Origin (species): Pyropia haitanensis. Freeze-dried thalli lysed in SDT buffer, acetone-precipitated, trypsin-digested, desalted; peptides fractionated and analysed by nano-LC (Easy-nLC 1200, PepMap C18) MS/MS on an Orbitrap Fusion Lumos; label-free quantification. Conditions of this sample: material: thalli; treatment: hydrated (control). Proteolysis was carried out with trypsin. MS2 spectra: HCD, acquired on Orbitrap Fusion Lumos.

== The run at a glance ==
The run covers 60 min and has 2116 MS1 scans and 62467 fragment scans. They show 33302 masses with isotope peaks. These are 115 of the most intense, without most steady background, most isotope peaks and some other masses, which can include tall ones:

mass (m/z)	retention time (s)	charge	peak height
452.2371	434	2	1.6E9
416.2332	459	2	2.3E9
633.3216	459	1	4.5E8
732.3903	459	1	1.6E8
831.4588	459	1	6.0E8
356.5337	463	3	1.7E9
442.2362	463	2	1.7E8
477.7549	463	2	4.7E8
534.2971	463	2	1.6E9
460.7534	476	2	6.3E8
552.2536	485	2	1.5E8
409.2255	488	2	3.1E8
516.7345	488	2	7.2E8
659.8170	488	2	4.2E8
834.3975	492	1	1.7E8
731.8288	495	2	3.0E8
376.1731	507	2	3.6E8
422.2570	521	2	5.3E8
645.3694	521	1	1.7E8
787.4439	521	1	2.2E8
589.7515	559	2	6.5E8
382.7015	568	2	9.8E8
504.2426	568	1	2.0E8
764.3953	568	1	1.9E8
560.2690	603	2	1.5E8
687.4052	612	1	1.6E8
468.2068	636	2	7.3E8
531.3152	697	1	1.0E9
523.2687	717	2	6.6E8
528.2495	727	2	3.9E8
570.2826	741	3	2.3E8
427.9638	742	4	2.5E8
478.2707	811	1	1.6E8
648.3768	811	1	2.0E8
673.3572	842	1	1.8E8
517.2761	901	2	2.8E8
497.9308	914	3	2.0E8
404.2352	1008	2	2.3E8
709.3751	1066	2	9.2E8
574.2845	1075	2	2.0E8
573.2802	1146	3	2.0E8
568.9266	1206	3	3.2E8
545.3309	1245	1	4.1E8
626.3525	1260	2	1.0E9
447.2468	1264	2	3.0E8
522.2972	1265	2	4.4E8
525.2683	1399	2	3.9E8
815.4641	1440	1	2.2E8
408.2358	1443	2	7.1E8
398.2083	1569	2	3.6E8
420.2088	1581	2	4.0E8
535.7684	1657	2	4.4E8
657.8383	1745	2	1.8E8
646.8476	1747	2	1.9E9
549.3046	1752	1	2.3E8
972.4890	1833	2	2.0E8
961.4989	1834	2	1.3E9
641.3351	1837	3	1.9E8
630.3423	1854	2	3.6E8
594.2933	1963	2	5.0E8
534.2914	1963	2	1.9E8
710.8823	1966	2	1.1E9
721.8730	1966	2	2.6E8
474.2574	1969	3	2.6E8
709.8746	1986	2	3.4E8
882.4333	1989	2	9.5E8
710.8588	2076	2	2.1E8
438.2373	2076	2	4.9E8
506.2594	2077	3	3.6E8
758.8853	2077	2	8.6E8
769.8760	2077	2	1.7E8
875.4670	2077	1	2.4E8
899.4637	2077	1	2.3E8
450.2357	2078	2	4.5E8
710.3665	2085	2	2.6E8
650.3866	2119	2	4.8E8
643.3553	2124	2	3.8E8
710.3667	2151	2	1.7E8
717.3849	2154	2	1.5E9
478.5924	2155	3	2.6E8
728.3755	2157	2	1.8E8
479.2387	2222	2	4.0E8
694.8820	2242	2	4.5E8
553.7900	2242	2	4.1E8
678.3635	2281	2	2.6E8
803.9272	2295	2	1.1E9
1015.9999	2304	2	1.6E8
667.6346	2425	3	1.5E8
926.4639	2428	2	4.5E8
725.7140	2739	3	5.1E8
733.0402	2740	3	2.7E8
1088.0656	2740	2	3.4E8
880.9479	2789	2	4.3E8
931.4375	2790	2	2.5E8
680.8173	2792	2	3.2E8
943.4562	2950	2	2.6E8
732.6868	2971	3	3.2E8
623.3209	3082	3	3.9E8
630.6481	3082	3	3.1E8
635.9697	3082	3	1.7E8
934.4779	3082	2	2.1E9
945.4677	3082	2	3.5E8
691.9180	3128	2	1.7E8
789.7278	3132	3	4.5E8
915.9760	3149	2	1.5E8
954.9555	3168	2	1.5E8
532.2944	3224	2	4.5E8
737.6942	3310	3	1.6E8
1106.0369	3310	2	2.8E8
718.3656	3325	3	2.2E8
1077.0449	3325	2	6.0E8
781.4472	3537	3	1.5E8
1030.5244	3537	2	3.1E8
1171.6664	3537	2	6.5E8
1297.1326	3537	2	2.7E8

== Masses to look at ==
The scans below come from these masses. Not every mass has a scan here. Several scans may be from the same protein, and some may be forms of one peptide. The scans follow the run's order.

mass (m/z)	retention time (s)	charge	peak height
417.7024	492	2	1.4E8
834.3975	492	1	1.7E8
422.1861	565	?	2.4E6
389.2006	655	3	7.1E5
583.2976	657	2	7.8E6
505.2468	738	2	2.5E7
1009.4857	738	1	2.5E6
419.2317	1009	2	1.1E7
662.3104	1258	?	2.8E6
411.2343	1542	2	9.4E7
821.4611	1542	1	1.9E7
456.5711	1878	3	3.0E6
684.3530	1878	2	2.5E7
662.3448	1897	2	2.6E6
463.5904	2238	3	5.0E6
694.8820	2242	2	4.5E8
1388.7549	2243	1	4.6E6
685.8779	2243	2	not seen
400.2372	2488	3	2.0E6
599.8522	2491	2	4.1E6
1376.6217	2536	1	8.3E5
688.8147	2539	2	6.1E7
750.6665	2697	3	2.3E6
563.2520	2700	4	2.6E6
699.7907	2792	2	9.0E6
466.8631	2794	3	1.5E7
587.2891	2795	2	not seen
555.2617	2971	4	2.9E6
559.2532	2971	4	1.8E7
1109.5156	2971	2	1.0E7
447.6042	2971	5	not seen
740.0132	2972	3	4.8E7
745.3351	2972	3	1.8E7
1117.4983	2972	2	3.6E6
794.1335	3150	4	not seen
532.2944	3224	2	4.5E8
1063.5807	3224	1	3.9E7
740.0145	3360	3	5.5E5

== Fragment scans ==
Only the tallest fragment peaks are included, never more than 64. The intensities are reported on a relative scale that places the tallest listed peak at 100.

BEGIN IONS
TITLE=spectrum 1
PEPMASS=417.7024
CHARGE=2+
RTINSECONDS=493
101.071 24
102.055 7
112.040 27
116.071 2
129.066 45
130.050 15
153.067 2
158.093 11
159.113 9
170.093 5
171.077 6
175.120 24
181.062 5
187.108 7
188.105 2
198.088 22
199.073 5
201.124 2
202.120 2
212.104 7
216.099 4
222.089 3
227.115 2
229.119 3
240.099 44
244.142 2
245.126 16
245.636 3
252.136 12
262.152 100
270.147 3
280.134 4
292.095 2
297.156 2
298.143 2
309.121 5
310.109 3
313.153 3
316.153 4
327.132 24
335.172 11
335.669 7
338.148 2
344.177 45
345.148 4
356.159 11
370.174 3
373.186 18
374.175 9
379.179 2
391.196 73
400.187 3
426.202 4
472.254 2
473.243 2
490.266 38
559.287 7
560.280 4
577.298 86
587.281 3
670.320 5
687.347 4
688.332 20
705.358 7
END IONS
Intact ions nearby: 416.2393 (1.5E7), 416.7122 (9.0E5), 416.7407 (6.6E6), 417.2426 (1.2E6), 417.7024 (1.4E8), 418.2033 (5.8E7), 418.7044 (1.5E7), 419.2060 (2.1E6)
Best hit: (+42.01)-SQSVESR
Certainty: near certain
Peak identities: immonium Q at 101.071 | a(1) at 102.055 | b(1) at 130.050 | y(1)-17 at 158.093 | SV-28 internal at 159.113 | y(1) at 175.120 | SV internal at 187.108 | QS-28 internal at 188.105 | QS-18 internal at 198.088 | VE-28 internal at 201.124 | QS internal at 216.099 | VE internal at 229.119 | b(2)-18 at 240.099 | y(2)-18 at 244.142 | y(2)-17 at 245.126 | y(4)^2+ at 245.636 | y(2) at 262.152 | SVE-18 internal at 298.143 | SVE internal at 316.153 | b(3)-18 at 327.132 | y(6)-18^2+ at 344.177 | y(3)-18 at 373.186 | y(3) at 391.196 | b(4)-18 at 426.202 | y(4)-18 at 472.254 | y(4)-17 at 473.243 | y(4) at 490.266 | y(5)-18 at 559.287 | y(5) at 577.298 | y(6)-18 at 687.347 | y(6)-17 at 688.332 | y(6) at 705.358

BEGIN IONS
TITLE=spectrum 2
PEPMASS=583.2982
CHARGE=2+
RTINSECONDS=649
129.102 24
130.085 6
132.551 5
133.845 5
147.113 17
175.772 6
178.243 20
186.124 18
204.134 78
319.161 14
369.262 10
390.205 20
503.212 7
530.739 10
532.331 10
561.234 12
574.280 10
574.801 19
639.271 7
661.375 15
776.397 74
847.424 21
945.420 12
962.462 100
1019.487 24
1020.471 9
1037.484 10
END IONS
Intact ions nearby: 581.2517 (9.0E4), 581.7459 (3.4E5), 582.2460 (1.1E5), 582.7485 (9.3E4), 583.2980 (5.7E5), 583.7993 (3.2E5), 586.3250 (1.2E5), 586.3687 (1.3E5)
Best hit: RLVYEDADGK
Certainty: near certain
Peak identities: y(1)-18 at 129.102 | y(1)-17 at 130.085 | y(1) at 147.113 | y(2)-18 at 186.124 | y(2) at 204.134 | y(3) at 319.161 | b(3) at 369.262 | y(4) at 390.205 | b(4) at 532.331 | precursor-18^2+ at 574.280 | b(5) at 661.375 | b(6) at 776.397 | b(7) at 847.424 | b(8)-17 at 945.420 | b(8) at 962.462 | b(9) at 1019.487

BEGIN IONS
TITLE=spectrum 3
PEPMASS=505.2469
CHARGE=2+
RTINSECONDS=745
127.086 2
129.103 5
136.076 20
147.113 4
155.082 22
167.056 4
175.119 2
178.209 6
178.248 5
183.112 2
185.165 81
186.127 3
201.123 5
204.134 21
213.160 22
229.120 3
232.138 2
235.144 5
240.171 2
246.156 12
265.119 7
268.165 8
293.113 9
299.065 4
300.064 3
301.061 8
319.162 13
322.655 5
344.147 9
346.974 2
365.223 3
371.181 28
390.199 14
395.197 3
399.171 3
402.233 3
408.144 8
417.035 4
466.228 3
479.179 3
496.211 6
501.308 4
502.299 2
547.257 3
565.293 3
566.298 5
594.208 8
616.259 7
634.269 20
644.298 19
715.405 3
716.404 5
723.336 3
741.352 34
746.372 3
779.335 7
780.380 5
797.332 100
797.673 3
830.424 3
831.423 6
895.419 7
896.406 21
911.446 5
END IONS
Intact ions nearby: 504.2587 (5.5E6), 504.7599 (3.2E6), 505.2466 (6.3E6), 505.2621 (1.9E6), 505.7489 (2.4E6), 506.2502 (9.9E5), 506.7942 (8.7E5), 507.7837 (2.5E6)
Compared with scan 2, this peptide measures about 156.10 Da lighter. Recurring here: scan 2's y(1), y(2), y(3) and y(4). Moved by the same mass: scan 2's b(3) to 213.160 (b(2) here).
Best hit: LVYEDADGK
Certainty: near certain
Peak identities: y(1)-18 at 129.103 | immonium Y at 136.076 | y(1) at 147.113 | a(2) at 185.165 | y(2) at 204.134 | b(2) at 213.160 | YE-28 internal at 265.119 | YE internal at 293.113 | y(3) at 319.162 | y(4) at 390.199 | y(7)^2+ at 399.171 | YED internal at 408.144 | YEDA internal at 479.179 | y(6)-18 at 616.259 | y(6) at 634.269 | y(7) at 797.332 | y(8) at 896.406

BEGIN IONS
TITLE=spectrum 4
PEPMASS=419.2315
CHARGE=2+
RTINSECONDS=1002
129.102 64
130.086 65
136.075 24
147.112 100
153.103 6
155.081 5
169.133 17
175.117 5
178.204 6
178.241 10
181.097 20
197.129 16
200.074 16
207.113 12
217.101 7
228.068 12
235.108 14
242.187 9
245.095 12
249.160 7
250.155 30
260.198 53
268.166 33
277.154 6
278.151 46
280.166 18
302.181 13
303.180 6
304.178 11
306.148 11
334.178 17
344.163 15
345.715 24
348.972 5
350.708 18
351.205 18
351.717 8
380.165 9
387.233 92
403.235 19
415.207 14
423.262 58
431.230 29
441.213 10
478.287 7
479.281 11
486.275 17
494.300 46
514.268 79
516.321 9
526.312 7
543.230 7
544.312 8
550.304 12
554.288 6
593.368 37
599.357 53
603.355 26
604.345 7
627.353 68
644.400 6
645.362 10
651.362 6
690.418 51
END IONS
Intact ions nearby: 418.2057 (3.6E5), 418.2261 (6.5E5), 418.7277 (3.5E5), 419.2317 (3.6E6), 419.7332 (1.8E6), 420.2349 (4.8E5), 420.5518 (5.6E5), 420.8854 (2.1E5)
Best hit: M(+15.99)PVAYLK
Certainty: near certain
Peak identities: y(1)-18 at 129.102 | y(1)-17 at 130.086 | immonium Y at 136.075 | y(1) at 147.112 | b(2)-64 at 181.097 | a(2) at 217.101 | y(2)-18 at 242.187 | b(2) at 245.095 | y(2) at 260.198 | PVA internal at 268.166 | b(3)-64 at 280.166 | VAY internal at 334.178 | b(3) at 344.163 | y(6)^2+ at 345.715 | b(4)-64 at 351.205 | precursor-64^2+ at 387.233 | b(4) at 415.207 | y(3) at 423.262 | PVAY internal at 431.230 | y(4) at 494.300 | b(5)-64 at 514.268 | PVAYL internal at 544.312 | y(5) at 593.368 | b(6)-64 at 627.353 | y(6) at 690.418

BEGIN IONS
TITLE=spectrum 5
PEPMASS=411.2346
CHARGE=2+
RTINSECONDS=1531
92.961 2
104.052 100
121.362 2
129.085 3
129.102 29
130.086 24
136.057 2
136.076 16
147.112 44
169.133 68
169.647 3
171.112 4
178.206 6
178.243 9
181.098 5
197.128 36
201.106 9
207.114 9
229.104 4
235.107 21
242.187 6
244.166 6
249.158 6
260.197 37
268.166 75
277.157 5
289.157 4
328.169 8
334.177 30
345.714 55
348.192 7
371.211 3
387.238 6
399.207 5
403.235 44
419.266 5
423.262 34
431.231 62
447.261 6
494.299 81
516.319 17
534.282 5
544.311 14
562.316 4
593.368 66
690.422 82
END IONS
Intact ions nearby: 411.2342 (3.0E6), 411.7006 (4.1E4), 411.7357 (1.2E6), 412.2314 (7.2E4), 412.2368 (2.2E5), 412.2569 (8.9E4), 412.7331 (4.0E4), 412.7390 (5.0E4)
Compared with scan 4, this peptide measures about 15.99 Da lighter. Shared peaks include that scan's y(1), y(2), y(3), y(4), y(5), y(6) and y(6)^2+. Shifted by that mass: scan 4's b(2) to 229.104, b(3) to 328.169, b(4) to 399.207.
Best hit: MPVAYLK
Certainty: near certain
Peak identities: immonium M at 104.052 | y(1)-18 at 129.102 | y(1)-17 at 130.086 | immonium Y at 136.076 | y(1) at 147.112 | PV-28 internal at 169.133 | VA internal at 171.112 | PV internal at 197.128 | a(2) at 201.106 | AY-28 internal at 207.114 | b(2) at 229.104 | AY internal at 235.107 | y(2)-18 at 242.187 | y(2) at 260.197 | PVA internal at 268.166 | YL internal at 277.157 | b(3) at 328.169 | VAY internal at 334.177 | y(6)^2+ at 345.714 | AYL internal at 348.192 | a(4) at 371.211 | b(4) at 399.207 | y(3) at 423.262 | PVAY internal at 431.231 | VAYL internal at 447.261 | y(4) at 494.299 | PVAYL internal at 544.311 | y(5) at 593.368 | y(6) at 690.422

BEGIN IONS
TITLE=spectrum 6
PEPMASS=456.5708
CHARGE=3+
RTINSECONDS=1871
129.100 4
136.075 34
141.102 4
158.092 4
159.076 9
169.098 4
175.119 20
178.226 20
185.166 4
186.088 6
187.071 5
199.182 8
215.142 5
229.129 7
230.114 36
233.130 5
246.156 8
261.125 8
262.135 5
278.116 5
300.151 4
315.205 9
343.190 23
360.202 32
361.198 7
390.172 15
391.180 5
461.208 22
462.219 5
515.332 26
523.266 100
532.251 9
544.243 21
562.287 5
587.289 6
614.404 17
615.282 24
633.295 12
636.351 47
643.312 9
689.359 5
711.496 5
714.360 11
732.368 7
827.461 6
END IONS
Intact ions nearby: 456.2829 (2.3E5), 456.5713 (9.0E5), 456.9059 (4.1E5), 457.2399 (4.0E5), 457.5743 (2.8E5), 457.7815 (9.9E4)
Best hit: APYEATVLYNAR
Certainty: near certain
Peak identities: immonium Y at 136.075 | a(2) at 141.102 | y(1)-17 at 158.092 | b(2) at 169.098 | y(1) at 175.119 | NA internal at 186.088 | y(2)-17 at 229.129 | PY-28 internal at 233.130 | y(2) at 246.156 | PY internal at 261.125 | y(4)^2+ at 262.135 | YN internal at 278.116 | y(3) at 360.202 | PYE internal at 390.172 | b(4) at 461.208 | y(4) at 523.266 | b(5) at 532.251 | b(6)-18 at 615.282 | b(6) at 633.295 | y(5) at 636.351 | b(7)-18 at 714.360 | b(7) at 732.368

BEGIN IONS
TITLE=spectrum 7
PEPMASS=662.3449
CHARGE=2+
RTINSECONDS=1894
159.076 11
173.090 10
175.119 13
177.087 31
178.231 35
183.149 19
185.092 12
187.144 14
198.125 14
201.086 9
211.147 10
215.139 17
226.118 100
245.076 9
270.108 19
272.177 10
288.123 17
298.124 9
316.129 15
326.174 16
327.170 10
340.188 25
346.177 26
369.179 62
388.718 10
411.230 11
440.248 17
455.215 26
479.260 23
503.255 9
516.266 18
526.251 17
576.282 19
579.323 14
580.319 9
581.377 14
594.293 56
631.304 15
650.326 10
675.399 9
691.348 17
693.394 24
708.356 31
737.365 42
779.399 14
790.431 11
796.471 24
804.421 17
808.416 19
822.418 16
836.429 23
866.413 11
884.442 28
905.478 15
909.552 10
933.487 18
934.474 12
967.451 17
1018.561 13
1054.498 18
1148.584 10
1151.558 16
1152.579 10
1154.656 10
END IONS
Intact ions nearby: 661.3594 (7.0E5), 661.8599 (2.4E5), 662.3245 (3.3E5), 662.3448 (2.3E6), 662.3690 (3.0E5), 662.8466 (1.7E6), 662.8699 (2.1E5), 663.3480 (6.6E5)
Best hit: ITPQPGVDPIEAS
Certainty: near certain
Peak identities: y(2)-18 at 159.076 | y(2) at 177.087 | a(2) at 187.144 | b(2) at 215.139 | y(3)-18 at 288.123 | DPI internal at 326.174 | PIE internal at 340.188 | PGVD internal at 369.179 | b(4) at 440.248 | DPIE internal at 455.215 | PQPGV internal at 479.260 | y(5) at 516.266 | PQPGVD internal at 594.293 | y(6) at 631.304 | b(7) at 693.394 | b(8) at 808.416 | y(9)-18 at 866.413 | y(9) at 884.442 | b(9) at 905.478 | b(10) at 1018.561

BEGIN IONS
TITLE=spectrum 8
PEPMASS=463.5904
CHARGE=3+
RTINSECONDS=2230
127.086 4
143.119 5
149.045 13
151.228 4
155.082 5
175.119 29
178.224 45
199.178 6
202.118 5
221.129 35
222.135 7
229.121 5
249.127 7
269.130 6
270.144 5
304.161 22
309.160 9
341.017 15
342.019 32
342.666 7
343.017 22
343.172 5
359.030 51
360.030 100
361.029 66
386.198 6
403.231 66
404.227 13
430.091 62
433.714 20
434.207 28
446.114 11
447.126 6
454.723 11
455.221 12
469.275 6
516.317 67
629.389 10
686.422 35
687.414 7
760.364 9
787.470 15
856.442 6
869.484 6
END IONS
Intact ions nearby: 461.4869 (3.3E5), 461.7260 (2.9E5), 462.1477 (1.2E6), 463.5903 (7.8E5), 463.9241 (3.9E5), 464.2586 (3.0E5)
Best hit: TFQGPATGLIVER
Certainty: near certain
Peak identities: y(1) at 175.119 | y(3)^2+ at 202.118 | a(2) at 221.129 | b(2) at 249.127 | PAT internal at 270.144 | y(2) at 304.161 | y(3)-17 at 386.198 | y(3) at 403.231 | b(4) at 434.207 | y(9)-18^2+ at 469.275 | y(4) at 516.317 | y(6) at 686.422 | b(8) at 760.364 | y(7) at 787.470

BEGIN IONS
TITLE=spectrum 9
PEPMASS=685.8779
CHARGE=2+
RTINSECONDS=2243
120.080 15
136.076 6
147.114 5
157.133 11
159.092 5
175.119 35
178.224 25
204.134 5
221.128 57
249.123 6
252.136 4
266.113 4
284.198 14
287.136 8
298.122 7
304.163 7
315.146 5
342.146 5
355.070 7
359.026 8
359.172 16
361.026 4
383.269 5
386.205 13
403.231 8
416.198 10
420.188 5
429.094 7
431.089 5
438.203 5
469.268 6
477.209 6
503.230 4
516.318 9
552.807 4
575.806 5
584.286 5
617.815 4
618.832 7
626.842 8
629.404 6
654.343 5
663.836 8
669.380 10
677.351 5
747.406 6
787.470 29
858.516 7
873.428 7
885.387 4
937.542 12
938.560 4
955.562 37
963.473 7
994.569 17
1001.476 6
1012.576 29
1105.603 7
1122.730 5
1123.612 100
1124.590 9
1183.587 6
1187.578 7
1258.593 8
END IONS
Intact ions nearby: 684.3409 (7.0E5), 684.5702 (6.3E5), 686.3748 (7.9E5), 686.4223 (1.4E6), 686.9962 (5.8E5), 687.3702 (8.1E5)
Relative to scan 8, the neutral mass is about 18.01 Da lighter. Shared peaks include scan 8's y(1), y(2), y(3), y(4) and y(7). Moved by the same mass: that scan's b(4) to 416.198.
Best hit: T(-18.01)FQGPATGLIVER
Certainty: likely
Peak identities: immonium F at 120.080 | y(1) at 175.119 | GLI internal at 284.198 | y(2)-17 at 287.136 | y(2) at 304.163 | b(3)-17 at 342.146 | b(3) at 359.172 | GLIV internal at 383.269 | y(3)-17 at 386.205 | y(3) at 403.231 | b(4) at 416.198 | y(4) at 516.318 | b(6) at 584.286 | y(5) at 629.404 | y(7) at 787.470 | y(8) at 858.516 | y(9)-18 at 937.542 | y(9) at 955.562 | y(10)-18 at 994.569 | y(10) at 1012.576 | y(11)-17 at 1123.612

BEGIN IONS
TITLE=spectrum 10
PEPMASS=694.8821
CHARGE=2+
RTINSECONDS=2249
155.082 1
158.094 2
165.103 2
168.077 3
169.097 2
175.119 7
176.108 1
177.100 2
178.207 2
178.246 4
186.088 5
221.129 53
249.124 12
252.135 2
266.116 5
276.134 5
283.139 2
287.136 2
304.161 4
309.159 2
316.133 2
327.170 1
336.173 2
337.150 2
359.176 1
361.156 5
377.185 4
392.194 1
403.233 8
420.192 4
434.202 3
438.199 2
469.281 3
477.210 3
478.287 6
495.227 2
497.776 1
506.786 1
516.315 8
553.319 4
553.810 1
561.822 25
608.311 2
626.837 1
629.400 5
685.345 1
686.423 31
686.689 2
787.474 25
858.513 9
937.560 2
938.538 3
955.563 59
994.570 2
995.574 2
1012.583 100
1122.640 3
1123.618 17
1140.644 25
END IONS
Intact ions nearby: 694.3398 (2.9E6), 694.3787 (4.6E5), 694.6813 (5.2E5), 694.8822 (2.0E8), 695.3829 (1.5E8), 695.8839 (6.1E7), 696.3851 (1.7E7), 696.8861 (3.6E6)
The same neutral mass as scan 8, in a different charge state and at about the same time. Recurring here: that scan's b(2), b(4), y(1), y(2), y(3), y(4), y(6) and y(7).
Best hit: TFQGPATGLIVER
Certainty: near certain
Peak identities: GP internal at 155.082 | y(1)-17 at 158.094 | PA internal at 169.097 | y(1) at 175.119 | QG internal at 186.088 | a(2) at 221.129 | b(2) at 249.124 | FQ internal at 276.134 | QGP internal at 283.139 | y(2)-17 at 287.136 | y(2) at 304.161 | GPAT internal at 327.170 | b(3)-18 at 359.176 | b(3) at 377.185 | y(3) at 403.233 | b(4) at 434.202 | y(9)-18^2+ at 469.281 | y(9)^2+ at 478.287 | y(10)^2+ at 506.786 | y(4) at 516.315 | y(11)-18^2+ at 561.822 | y(5) at 629.400 | y(6) at 686.423 | y(7) at 787.474 | y(8) at 858.513 | y(9)-18 at 937.560 | y(9)-17 at 938.538 | y(9) at 955.563 | y(10)-18 at 994.570 | y(10)-18 M+1 at 995.574 | y(10) at 1012.583 | y(11)-18 at 1122.640 | y(11)-17 at 1123.618 | y(11) at 1140.644

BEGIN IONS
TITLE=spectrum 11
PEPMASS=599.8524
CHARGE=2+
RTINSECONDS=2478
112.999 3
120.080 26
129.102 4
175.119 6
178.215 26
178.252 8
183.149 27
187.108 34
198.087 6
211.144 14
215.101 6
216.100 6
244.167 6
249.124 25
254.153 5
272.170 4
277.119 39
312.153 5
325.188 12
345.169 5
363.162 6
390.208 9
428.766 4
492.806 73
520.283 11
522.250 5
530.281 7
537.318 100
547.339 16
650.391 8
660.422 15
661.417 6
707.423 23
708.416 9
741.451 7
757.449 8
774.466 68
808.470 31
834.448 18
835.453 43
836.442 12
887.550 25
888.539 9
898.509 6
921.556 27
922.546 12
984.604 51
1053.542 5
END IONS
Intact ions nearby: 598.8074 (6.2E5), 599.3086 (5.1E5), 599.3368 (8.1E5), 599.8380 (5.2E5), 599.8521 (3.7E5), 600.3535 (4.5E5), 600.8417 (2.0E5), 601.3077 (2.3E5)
Best hit: DVPLNLFRPK
Certainty: near certain
Peak identities: immonium F at 120.080 | y(1)-18 at 129.102 | a(2) at 187.108 | b(2) at 215.101 | y(2) at 244.167 | PLN internal at 325.188 | y(8)^2+ at 492.806 | y(4) at 547.339 | y(5) at 660.422 | y(6) at 774.466 | y(7) at 887.550 | y(8) at 984.604

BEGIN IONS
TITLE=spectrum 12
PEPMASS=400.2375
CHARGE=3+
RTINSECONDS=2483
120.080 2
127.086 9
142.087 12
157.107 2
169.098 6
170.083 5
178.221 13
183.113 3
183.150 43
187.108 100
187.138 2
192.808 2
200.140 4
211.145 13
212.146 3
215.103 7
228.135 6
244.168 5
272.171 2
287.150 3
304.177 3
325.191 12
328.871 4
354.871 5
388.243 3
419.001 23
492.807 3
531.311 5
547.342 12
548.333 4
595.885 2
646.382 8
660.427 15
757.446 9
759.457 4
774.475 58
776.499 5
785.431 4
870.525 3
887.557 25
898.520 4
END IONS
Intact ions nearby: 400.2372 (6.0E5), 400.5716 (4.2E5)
Same neutral mass as scan 11, at another charge and at about the same time. The peaks in common include that scan's b(2), y(2), y(4), y(5), y(6), y(7) and y(8)^2+.
Best hit: DVPLNLFRPK
Certainty: near certain
Peak identities: immonium F at 120.080 | PL-28 internal at 183.150 | a(2) at 187.108 | LN-28 internal at 200.140 | PL internal at 211.145 | b(2) at 215.103 | LN internal at 228.135 | y(2) at 244.168 | PLN internal at 325.191 | y(8)^2+ at 492.807 | NLFR internal at 531.311 | y(4) at 547.342 | y(5) at 660.427 | y(6)-17 at 757.446 | y(6) at 774.475 | y(7)-17 at 870.525 | y(7) at 887.557

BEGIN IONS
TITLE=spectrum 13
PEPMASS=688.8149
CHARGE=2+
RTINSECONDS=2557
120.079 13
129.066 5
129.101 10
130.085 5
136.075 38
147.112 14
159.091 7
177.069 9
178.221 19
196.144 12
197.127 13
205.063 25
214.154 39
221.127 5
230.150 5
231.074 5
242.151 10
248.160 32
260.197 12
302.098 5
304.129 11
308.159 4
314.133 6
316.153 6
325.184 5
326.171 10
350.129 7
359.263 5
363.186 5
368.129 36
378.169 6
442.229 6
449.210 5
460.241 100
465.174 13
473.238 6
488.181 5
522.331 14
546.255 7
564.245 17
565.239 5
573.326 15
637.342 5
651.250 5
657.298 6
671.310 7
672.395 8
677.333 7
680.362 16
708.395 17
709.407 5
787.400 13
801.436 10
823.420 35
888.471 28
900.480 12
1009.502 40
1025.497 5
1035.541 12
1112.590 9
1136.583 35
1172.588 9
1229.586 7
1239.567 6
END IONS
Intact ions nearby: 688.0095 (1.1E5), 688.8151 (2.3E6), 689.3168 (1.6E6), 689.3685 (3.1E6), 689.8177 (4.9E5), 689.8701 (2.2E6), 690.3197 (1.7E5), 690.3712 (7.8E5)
Best hit: M(+15.99)GYWDADYVIK
Certainty: near certain
Peak identities: y(1)-17 at 130.085 | immonium Y at 136.075 | y(1) at 147.112 | immonium W at 159.091 | a(2) at 177.069 | b(2) at 205.063 | y(2) at 260.197 | DAD internal at 302.098 | b(3)-64 at 304.129 | y(3) at 359.263 | b(3) at 368.129 | DYV internal at 378.169 | WDAD internal at 488.181 | y(4) at 522.331 | y(6) at 708.395 | y(7) at 823.420 | y(8) at 1009.502 | y(10) at 1229.586

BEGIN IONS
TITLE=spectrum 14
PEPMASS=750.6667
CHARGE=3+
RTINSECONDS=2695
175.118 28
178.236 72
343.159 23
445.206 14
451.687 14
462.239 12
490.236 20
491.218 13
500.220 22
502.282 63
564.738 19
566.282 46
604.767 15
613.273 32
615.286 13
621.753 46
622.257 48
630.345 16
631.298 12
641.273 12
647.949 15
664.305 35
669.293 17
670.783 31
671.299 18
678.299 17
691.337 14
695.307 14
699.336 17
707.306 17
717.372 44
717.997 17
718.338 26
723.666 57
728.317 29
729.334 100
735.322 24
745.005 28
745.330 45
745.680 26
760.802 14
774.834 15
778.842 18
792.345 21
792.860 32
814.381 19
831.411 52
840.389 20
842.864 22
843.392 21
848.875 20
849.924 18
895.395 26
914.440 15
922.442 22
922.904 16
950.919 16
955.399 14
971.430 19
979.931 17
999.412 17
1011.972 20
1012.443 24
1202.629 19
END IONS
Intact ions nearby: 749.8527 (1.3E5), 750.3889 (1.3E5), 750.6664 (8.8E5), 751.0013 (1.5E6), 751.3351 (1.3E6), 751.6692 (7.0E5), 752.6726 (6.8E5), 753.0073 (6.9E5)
Best hit: GGLDFLKDDENINSQPFM(+15.99)R + a calcium ion in place of two protons (+37.947 Da) (site open)
Certainty: very likely
Peak identities: y(1) at 175.118 | b(4) at 343.159 | a(5) at 462.239 | b(5) at 490.236 | b(9)^2+ at 500.220 | y(4)-64 at 502.282 | b(10)^2+ at 564.738 | y(4) at 566.282 | b(11)^2+ at 621.753 | b(11)^2+ M+1 at 622.257 | b(12)-18^2+ at 669.293 | b(12)^2+ at 678.299 | y(6)-64 at 717.372 | precursor-64^3+ at 729.334 | b(13)^2+ at 735.322 | precursor-17^3+ at 745.005 | b(14)^2+ at 778.842 | y(7)-64 at 831.411 | b(15)^2+ at 842.864 | y(7) at 895.395 | b(9) at 999.412

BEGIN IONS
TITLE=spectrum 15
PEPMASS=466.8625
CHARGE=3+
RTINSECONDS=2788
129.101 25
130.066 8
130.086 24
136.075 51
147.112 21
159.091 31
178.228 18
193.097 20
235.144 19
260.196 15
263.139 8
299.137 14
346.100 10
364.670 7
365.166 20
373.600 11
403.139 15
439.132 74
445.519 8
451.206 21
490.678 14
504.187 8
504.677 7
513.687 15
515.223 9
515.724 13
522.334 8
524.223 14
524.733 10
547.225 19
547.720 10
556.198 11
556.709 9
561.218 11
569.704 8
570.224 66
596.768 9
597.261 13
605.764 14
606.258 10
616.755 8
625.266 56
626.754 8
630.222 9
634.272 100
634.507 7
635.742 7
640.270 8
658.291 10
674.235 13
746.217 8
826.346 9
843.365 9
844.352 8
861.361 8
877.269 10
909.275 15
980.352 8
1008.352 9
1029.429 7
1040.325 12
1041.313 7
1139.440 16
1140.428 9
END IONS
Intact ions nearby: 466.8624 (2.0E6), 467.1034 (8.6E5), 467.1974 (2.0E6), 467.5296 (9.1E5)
Against scan 13, this peptide measures about 21.95 Da heavier. Shared peaks include that scan's y(1), y(2) and y(4).
Best hit: MGYWDADYVIK with a calcium ion in place of two protons (+37.947 Da) (unlocalised)
Certainty: very likely
Peak identities: y(1)-18 at 129.101 | y(1)-17 at 130.086 | immonium Y at 136.075 | y(1) at 147.112 | immonium W at 159.091 | y(2) at 260.196 | y(8)-18^2+ at 515.223 | y(4) at 522.334 | y(8)^2+ at 524.223 | y(9)^2+ at 605.764 | y(10)-18^2+ at 625.266 | y(10)^2+ at 634.272 | y(7)-18 at 843.365 | y(7)-17 at 844.352 | y(7) at 861.361 | y(8)-18 at 1029.429 | b(8) at 1040.325

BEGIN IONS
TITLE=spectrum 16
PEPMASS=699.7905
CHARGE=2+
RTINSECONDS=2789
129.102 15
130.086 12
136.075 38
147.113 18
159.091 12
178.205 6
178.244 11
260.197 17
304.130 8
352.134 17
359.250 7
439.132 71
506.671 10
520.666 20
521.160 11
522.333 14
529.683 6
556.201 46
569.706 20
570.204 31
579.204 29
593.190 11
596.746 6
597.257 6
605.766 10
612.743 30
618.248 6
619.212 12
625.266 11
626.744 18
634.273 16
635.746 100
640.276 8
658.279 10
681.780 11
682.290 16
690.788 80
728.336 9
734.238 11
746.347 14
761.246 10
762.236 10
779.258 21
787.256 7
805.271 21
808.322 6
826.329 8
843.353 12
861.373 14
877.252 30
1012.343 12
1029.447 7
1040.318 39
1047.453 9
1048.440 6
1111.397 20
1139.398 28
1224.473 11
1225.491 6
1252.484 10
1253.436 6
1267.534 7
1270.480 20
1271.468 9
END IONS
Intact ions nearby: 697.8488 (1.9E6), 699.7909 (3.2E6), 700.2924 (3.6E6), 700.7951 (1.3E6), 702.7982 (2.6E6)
The same neutral mass as scan 15, in a different charge state and at about the same time. The peaks in common include scan 15's b(8), y(1), y(2), y(4), y(7), y(9)^2+ and y(10)^2+.
Best hit: MGYWDADYVIK with a calcium ion in place of two protons (+37.947 Da); the site is not settled
Certainty: very likely
Peak identities: y(1)-18 at 129.102 | y(1)-17 at 130.086 | immonium Y at 136.075 | y(1) at 147.113 | immonium W at 159.091 | y(2) at 260.197 | b(3) at 352.134 | y(4) at 522.333 | y(9)-18^2+ at 596.746 | y(9)-17^2+ at 597.257 | y(9)^2+ at 605.766 | y(10)-18^2+ at 625.266 | y(10)^2+ at 634.273 | precursor-18^2+ at 690.788 | a(6) at 734.238 | b(6) at 762.236 | y(7)-18 at 843.353 | y(7) at 861.373 | b(7) at 877.252 | y(8)-18 at 1029.447 | b(8) at 1040.318 | y(8) at 1047.453 | a(9) at 1111.397 | b(9) at 1139.398 | a(10) at 1224.473 | b(10) at 1252.484 | y(10) at 1267.534

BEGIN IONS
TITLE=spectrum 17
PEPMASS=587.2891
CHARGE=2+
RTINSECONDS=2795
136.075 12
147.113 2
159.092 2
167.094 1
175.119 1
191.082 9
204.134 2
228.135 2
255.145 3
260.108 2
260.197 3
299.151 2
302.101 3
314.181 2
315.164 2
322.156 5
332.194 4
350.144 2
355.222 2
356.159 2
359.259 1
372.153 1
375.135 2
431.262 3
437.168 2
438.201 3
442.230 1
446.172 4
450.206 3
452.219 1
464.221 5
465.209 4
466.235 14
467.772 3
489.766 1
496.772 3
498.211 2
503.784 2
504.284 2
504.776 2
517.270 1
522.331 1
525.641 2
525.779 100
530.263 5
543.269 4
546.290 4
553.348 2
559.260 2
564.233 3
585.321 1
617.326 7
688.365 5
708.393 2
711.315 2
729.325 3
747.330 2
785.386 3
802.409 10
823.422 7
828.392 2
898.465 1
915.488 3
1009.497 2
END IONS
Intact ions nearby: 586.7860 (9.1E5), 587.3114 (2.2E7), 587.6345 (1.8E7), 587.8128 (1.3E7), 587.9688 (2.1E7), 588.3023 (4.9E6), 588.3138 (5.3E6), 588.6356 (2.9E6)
Best hit: YWDADYVIK selected as M+1
Certainty: very likely
Peak identities: immonium Y at 136.075 | y(1) at 147.113 | immonium W at 159.092 | y(2) at 260.197 | a(2) at 322.156 | b(2) at 350.144 | y(3) at 359.259 | y(4) at 522.331 | y(6) at 708.393 | y(7) at 823.422 | y(8) at 1009.497

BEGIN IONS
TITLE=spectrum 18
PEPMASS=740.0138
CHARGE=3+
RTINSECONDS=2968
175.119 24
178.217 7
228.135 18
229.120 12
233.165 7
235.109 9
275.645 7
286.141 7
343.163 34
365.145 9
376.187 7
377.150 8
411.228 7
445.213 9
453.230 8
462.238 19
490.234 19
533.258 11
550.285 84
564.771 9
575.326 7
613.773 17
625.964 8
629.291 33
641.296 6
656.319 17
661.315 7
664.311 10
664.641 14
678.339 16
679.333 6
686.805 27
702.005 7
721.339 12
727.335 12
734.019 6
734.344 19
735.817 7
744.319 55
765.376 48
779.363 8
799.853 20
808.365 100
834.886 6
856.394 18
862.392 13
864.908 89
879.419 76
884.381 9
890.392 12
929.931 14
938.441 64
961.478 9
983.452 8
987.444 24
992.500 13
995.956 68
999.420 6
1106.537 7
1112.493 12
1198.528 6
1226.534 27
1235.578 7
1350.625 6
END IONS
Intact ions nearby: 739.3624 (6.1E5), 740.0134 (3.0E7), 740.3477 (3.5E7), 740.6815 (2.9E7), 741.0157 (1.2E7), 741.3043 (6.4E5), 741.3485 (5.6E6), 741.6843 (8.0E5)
Compared with scan 14, this peptide measures about 31.96 Da lighter. Recurring here: scan 14's b(4), b(5) and y(1).
Best hit: GGLDFLKDDENINSQPFMR with a sodium ion in place of a proton (+21.982 Da) (unlocalised)
Certainty: very likely
Peak identities: y(1) at 175.119 | b(3) at 228.135 | LD internal at 229.120 | y(4)^2+ at 275.645 | GLD internal at 286.141 | b(4) at 343.163 | LDF internal at 376.187 | y(3) at 453.230 | a(5) at 462.238 | b(5) at 490.234 | y(4)-17 at 533.258 | y(4) at 550.285 | b(11)^2+ at 613.773 | y(5)-17 at 661.315 | y(16)^3+ at 664.311 | y(16)^3+ M+1 at 664.641 | y(5) at 678.339 | y(11)^2+ at 686.805 | y(17)^3+ at 702.005 | b(13)^2+ at 727.335 | precursor-18^3+ at 734.019 | precursor-17^3+ at 734.344 | y(12)^2+ at 744.319 | y(6) at 765.376 | y(13)-17^2+ at 799.853 | y(13)^2+ at 808.365 | b(15)^2+ at 834.886 | y(14)-17^2+ at 856.394 | y(7)-17 at 862.392 | y(14)^2+ at 864.908 | y(7) at 879.419 | y(15)-17^2+ at 929.931 | y(15)^2+ at 938.441 | b(9) at 983.452 | y(16)-17^2+ at 987.444 | y(8) at 992.500 | y(16)^2+ at 995.956 | y(9) at 1106.537 | b(10) at 1112.493 | b(11) at 1226.534 | y(10) at 1235.578

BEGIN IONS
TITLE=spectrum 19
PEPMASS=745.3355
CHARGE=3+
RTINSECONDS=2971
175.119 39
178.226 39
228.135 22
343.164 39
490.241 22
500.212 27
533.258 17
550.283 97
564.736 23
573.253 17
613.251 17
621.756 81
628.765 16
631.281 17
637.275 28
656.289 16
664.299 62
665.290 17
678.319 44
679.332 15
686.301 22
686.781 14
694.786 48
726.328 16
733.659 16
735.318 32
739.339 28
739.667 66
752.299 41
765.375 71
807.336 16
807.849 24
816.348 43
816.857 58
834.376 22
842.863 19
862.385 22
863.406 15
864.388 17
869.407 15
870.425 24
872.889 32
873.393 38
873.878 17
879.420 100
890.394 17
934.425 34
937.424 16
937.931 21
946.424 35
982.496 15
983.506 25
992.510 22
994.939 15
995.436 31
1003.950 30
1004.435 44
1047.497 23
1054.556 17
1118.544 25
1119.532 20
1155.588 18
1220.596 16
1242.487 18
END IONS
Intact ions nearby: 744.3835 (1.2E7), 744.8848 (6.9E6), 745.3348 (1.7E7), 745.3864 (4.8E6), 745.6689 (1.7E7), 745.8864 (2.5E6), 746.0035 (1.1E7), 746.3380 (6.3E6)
Relative to scan 14, this peptide measures about 15.99 Da lighter. Shared peaks include that scan's b(4), b(10)^2+, b(11)^2+, b(13)^2+, b(15)^2+ and y(1). Moved by the same mass: scan 14's y(4) to 550.283, y(7) to 879.420.
Best hit: GGLDFLKDDENINSQPFMR and a calcium ion in place of two protons (+37.947 Da), position not fixed by the fragments
Certainty: very likely
Peak identities: y(1) at 175.119 | b(3) at 228.135 | b(4) at 343.164 | y(4)-17 at 533.258 | y(4) at 550.283 | b(10)^2+ at 564.736 | b(11)^2+ at 621.756 | y(10)-17^2+ at 628.765 | y(10)^2+ at 637.275 | y(11)^2+ at 694.786 | y(18)^3+ at 726.328 | b(13)^2+ at 735.318 | precursor-18^3+ at 739.339 | precursor-17^3+ at 739.667 | y(12)^2+ at 752.299 | y(6) at 765.375 | y(13)-18^2+ at 807.336 | y(13)^2+ at 816.348 | y(13)^2+ M+1 at 816.857 | b(15)^2+ at 842.863 | y(7)-17 at 862.385 | y(14)^2+ at 872.889 | y(14)^2+ M+1 at 873.393 | y(7) at 879.420 | y(15)-18^2+ at 937.424 | y(15)-18^2+ M+1 at 937.931 | y(15)^2+ at 946.424 | y(8) at 992.510 | y(16)-18^2+ at 994.939 | y(16)-18^2+ M+1 at 995.436

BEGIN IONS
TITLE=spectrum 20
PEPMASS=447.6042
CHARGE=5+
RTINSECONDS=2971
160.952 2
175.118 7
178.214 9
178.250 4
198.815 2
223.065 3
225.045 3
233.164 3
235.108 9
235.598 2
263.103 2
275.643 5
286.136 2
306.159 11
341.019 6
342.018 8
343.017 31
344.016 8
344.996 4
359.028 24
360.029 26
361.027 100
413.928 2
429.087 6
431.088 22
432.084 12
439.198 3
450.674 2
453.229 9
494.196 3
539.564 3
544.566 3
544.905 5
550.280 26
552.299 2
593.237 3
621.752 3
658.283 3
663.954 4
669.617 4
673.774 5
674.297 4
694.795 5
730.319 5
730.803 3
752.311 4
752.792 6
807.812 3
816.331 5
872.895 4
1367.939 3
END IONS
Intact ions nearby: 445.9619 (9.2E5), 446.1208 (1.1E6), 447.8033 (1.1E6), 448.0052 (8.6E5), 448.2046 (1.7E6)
The same neutral mass as scan 19, at another charge and at about the same time. A modification may sit on another residue here, which would move the fragments between the two sites. Recurring here: scan 19's b(11)^2+, y(1), y(4), y(13)^2+ and y(14)^2+.
Best hit: GGLDFLKDDENINSQPFMR, carrying a calcium ion in place of two protons (+37.947 Da) at an undetermined site
Certainty: very likely
Peak identities: y(1) at 175.118 | y(4)^2+ at 275.643 | y(2) at 306.159 | y(3) at 453.229 | y(13)^3+ at 544.566 | y(13)^3+ M+1 at 544.905 | y(4) at 550.280 | b(11)^2+ at 621.752 | y(16)^3+ at 669.617 | y(13)^2+ at 816.331 | y(14)^2+ at 872.895

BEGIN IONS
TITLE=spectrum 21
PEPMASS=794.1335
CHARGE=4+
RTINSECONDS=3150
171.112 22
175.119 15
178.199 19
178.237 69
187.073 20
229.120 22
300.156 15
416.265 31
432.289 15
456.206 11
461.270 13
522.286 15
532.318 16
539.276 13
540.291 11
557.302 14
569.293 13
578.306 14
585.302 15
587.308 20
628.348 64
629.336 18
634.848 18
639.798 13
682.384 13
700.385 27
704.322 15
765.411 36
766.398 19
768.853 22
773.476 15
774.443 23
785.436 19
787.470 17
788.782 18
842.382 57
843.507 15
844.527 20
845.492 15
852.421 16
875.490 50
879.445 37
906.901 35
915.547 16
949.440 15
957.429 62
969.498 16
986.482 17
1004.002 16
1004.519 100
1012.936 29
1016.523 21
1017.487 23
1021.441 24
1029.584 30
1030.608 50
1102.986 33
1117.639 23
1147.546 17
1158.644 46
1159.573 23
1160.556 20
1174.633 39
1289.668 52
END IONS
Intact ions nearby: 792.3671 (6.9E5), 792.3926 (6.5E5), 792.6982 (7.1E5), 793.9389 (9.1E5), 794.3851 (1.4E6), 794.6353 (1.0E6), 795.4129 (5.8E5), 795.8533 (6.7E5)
Best hit: LGVPTSSTLLYQTEFEEMMHNHPDQLR
Certainty: near certain
Peak identities: b(2) at 171.112 | y(1) at 175.119 | y(3) at 416.265 | PTSSTL internal at 587.308 | y(5) at 628.348 | y(10)^2+ at 639.798 | y(11)^2+ at 704.322 | y(6) at 765.411 | y(12)^2+ at 768.853 | y(13)^2+ at 842.382 | y(7) at 879.445 | y(14)^2+ at 906.901 | y(15)^2+ at 957.429 | y(16)-17^2+ at 1012.936 | y(8) at 1016.523 | y(16)^2+ at 1021.441 | y(17)^2+ at 1102.986 | y(9) at 1147.546

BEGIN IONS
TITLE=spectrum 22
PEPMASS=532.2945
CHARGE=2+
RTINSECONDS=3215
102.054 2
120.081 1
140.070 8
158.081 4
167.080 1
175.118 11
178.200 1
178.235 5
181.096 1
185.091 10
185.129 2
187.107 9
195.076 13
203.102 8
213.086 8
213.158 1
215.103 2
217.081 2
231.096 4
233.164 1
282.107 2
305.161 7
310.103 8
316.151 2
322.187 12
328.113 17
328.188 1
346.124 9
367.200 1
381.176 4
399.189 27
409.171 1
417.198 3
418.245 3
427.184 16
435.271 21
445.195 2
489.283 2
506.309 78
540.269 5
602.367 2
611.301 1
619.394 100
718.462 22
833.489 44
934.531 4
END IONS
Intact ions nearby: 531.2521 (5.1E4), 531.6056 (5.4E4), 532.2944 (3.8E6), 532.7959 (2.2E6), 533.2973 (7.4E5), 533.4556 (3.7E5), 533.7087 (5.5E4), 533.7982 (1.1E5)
Best hit: ETDVLALFR
Certainty: near certain
Peak identities: a(1) at 102.054 | immonium F at 120.081 | y(1) at 175.118 | LA internal at 185.129 | DV-28 internal at 187.107 | a(2) at 203.102 | b(2)-18 at 213.086 | VL internal at 213.158 | DV internal at 215.103 | TD internal at 217.081 | b(2) at 231.096 | y(2)-17 at 305.161 | TDV internal at 316.151 | y(2) at 322.187 | b(3)-18 at 328.113 | DVL internal at 328.188 | b(3) at 346.124 | a(4) at 417.198 | y(3)-17 at 418.245 | b(4)-18 at 427.184 | y(3) at 435.271 | b(4) at 445.195 | y(4)-17 at 489.283 | y(4) at 506.309 | b(5)-18 at 540.269 | y(5)-17 at 602.367 | b(6)-18 at 611.301 | y(5) at 619.394 | y(6) at 718.462 | y(7) at 833.489 | y(8) at 934.531

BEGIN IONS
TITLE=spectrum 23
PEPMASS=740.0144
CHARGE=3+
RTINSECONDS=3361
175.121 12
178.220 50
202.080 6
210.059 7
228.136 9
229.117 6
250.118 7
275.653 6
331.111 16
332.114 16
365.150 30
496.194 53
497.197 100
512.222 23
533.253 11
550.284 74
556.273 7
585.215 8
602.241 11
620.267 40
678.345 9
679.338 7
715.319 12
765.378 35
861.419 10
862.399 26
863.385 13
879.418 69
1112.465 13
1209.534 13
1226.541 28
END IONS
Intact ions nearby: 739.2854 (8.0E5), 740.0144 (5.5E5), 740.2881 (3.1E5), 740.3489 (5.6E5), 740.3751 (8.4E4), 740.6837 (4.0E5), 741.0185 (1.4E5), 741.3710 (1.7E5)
The same precursor as scan 18, but 7 min later. A modification may sit on another residue here, which would move the fragments between the two sites. The peaks in common include that scan's b(3), b(11), y(1), y(4), y(5), y(6) and y(7).
Best hit: GGLDFLKDDENINSQPFMR plus a sodium ion in place of a proton (+21.982 Da), site not determined
Certainty: very likely
Peak identities: y(1) at 175.121 | b(3) at 228.136 | b(4) at 365.150 | b(5) at 512.222 | y(4)-17 at 533.253 | y(4) at 550.284 | y(5) at 678.345 | y(6) at 765.378 | y(7)-18 at 861.419 | y(7)-17 at 862.399 | y(7) at 879.418 | b(11) at 1226.541

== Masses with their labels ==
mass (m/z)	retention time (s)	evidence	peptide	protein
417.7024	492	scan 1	(+42.01)-SQSVESR	rbcL
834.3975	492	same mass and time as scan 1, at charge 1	(+42.01)-SQSVESR	rbcL
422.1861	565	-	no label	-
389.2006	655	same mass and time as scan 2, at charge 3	RLVYEDADGK	Uncharacterized protein (A0ACC3C7R5)
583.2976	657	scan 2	RLVYEDADGK	Uncharacterized protein (A0ACC3C7R5)
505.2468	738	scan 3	LVYEDADGK	Uncharacterized protein (A0ACC3C7R5)
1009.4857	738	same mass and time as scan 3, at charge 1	LVYEDADGK	Uncharacterized protein (A0ACC3C7R5)
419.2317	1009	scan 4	M(+15.99)PVAYLK	rbcL
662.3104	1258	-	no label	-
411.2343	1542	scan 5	MPVAYLK	rbcL
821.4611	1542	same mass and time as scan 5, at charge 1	MPVAYLK	rbcL
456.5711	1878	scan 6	APYEATVLYNAR	Uncharacterized protein (A0ACC3C7R5)
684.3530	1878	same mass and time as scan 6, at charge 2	APYEATVLYNAR	Uncharacterized protein (A0ACC3C7R5)
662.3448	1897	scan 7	ITPQPGVDPIEAS	rbcL
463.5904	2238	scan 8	TFQGPATGLIVER	rbcL
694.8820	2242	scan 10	TFQGPATGLIVER	rbcL
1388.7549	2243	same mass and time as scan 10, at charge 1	TFQGPATGLIVER	rbcL
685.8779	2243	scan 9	T(-18.01)FQGPATGLIVER (uncertain)	rbcL, if the peptide is right
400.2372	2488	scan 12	DVPLNLFRPK	Uncharacterized protein (A0ACC3C7R5)
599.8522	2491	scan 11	DVPLNLFRPK	Uncharacterized protein (A0ACC3C7R5)
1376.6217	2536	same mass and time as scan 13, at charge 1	M(+15.99)GYWDADYVIK	rbcL
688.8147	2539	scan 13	M(+15.99)GYWDADYVIK	rbcL
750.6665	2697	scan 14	GGLDFLKDDENINSQPFM(+15.99)R and a calcium ion in place of two protons (+37.947 Da), position not fixed by the fragments	rbcL
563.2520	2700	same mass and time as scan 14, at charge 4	GGLDFLKDDENINSQPFM(+15.99)R with a calcium ion in place of two protons (+37.947 Da); the site is not settled	rbcL
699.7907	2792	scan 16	MGYWDADYVIK, carrying a calcium ion in place of two protons (+37.947 Da) at an undetermined site	rbcL
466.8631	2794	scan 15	MGYWDADYVIK + a calcium ion in place of two protons (+37.947 Da) (site open)	rbcL
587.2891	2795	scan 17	YWDADYVIK selected as M+1	rbcL
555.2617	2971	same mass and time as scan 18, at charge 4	GGLDFLKDDENINSQPFMR plus a sodium ion in place of a proton (+21.982 Da), site not determined	rbcL
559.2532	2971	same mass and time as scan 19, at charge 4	GGLDFLKDDENINSQPFMR + a calcium ion in place of two protons (+37.947 Da) (site open)	rbcL
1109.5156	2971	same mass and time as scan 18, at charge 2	GGLDFLKDDENINSQPFMR, carrying a sodium ion in place of a proton (+21.982 Da) at an undetermined site	rbcL
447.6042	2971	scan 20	GGLDFLKDDENINSQPFMR plus a calcium ion in place of two protons (+37.947 Da), site not determined	rbcL
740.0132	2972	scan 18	GGLDFLKDDENINSQPFMR with a sodium ion in place of a proton (+21.982 Da); the site is not settled	rbcL
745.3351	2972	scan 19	GGLDFLKDDENINSQPFMR + a calcium ion in place of two protons (+37.947 Da) (site open)	rbcL
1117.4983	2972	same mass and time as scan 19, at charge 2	GGLDFLKDDENINSQPFMR with a calcium ion in place of two protons (+37.947 Da); the site is not settled	rbcL
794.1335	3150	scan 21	LGVPTSSTLLYQTEFEEMMHNHPDQLR	Uncharacterized protein (A0ACC3C7R5)
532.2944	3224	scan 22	ETDVLALFR	rbcL
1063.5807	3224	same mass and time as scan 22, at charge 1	ETDVLALFR	rbcL
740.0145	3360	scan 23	GGLDFLKDDENINSQPFMR with a sodium ion in place of a proton (+21.982 Da); the site is not settled	rbcL

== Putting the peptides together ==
- Scans 1, 4, 5, 7, 8, 10, 13, 14, 15, 16, 17, 18, 19, 20, 22 and 23: 8 peptides of Ribulose bisphosphate carboxylase large chain (rbcL, Q760R5, Pyropia haitanensis). These scans cover residues 2-8, 26-58, 144-163 and 199-217 of its 488 residues. Scan 9 may belong here too.
- Scans 2, 3, 6, 11, 12 and 21: 5 peptides of Uncharacterized protein (I4F81_008550, A0ACC3C7R5, Pyropia yezoensis). These scans cover residues 59-80, 150-159 and 235-261 of its 348 residues.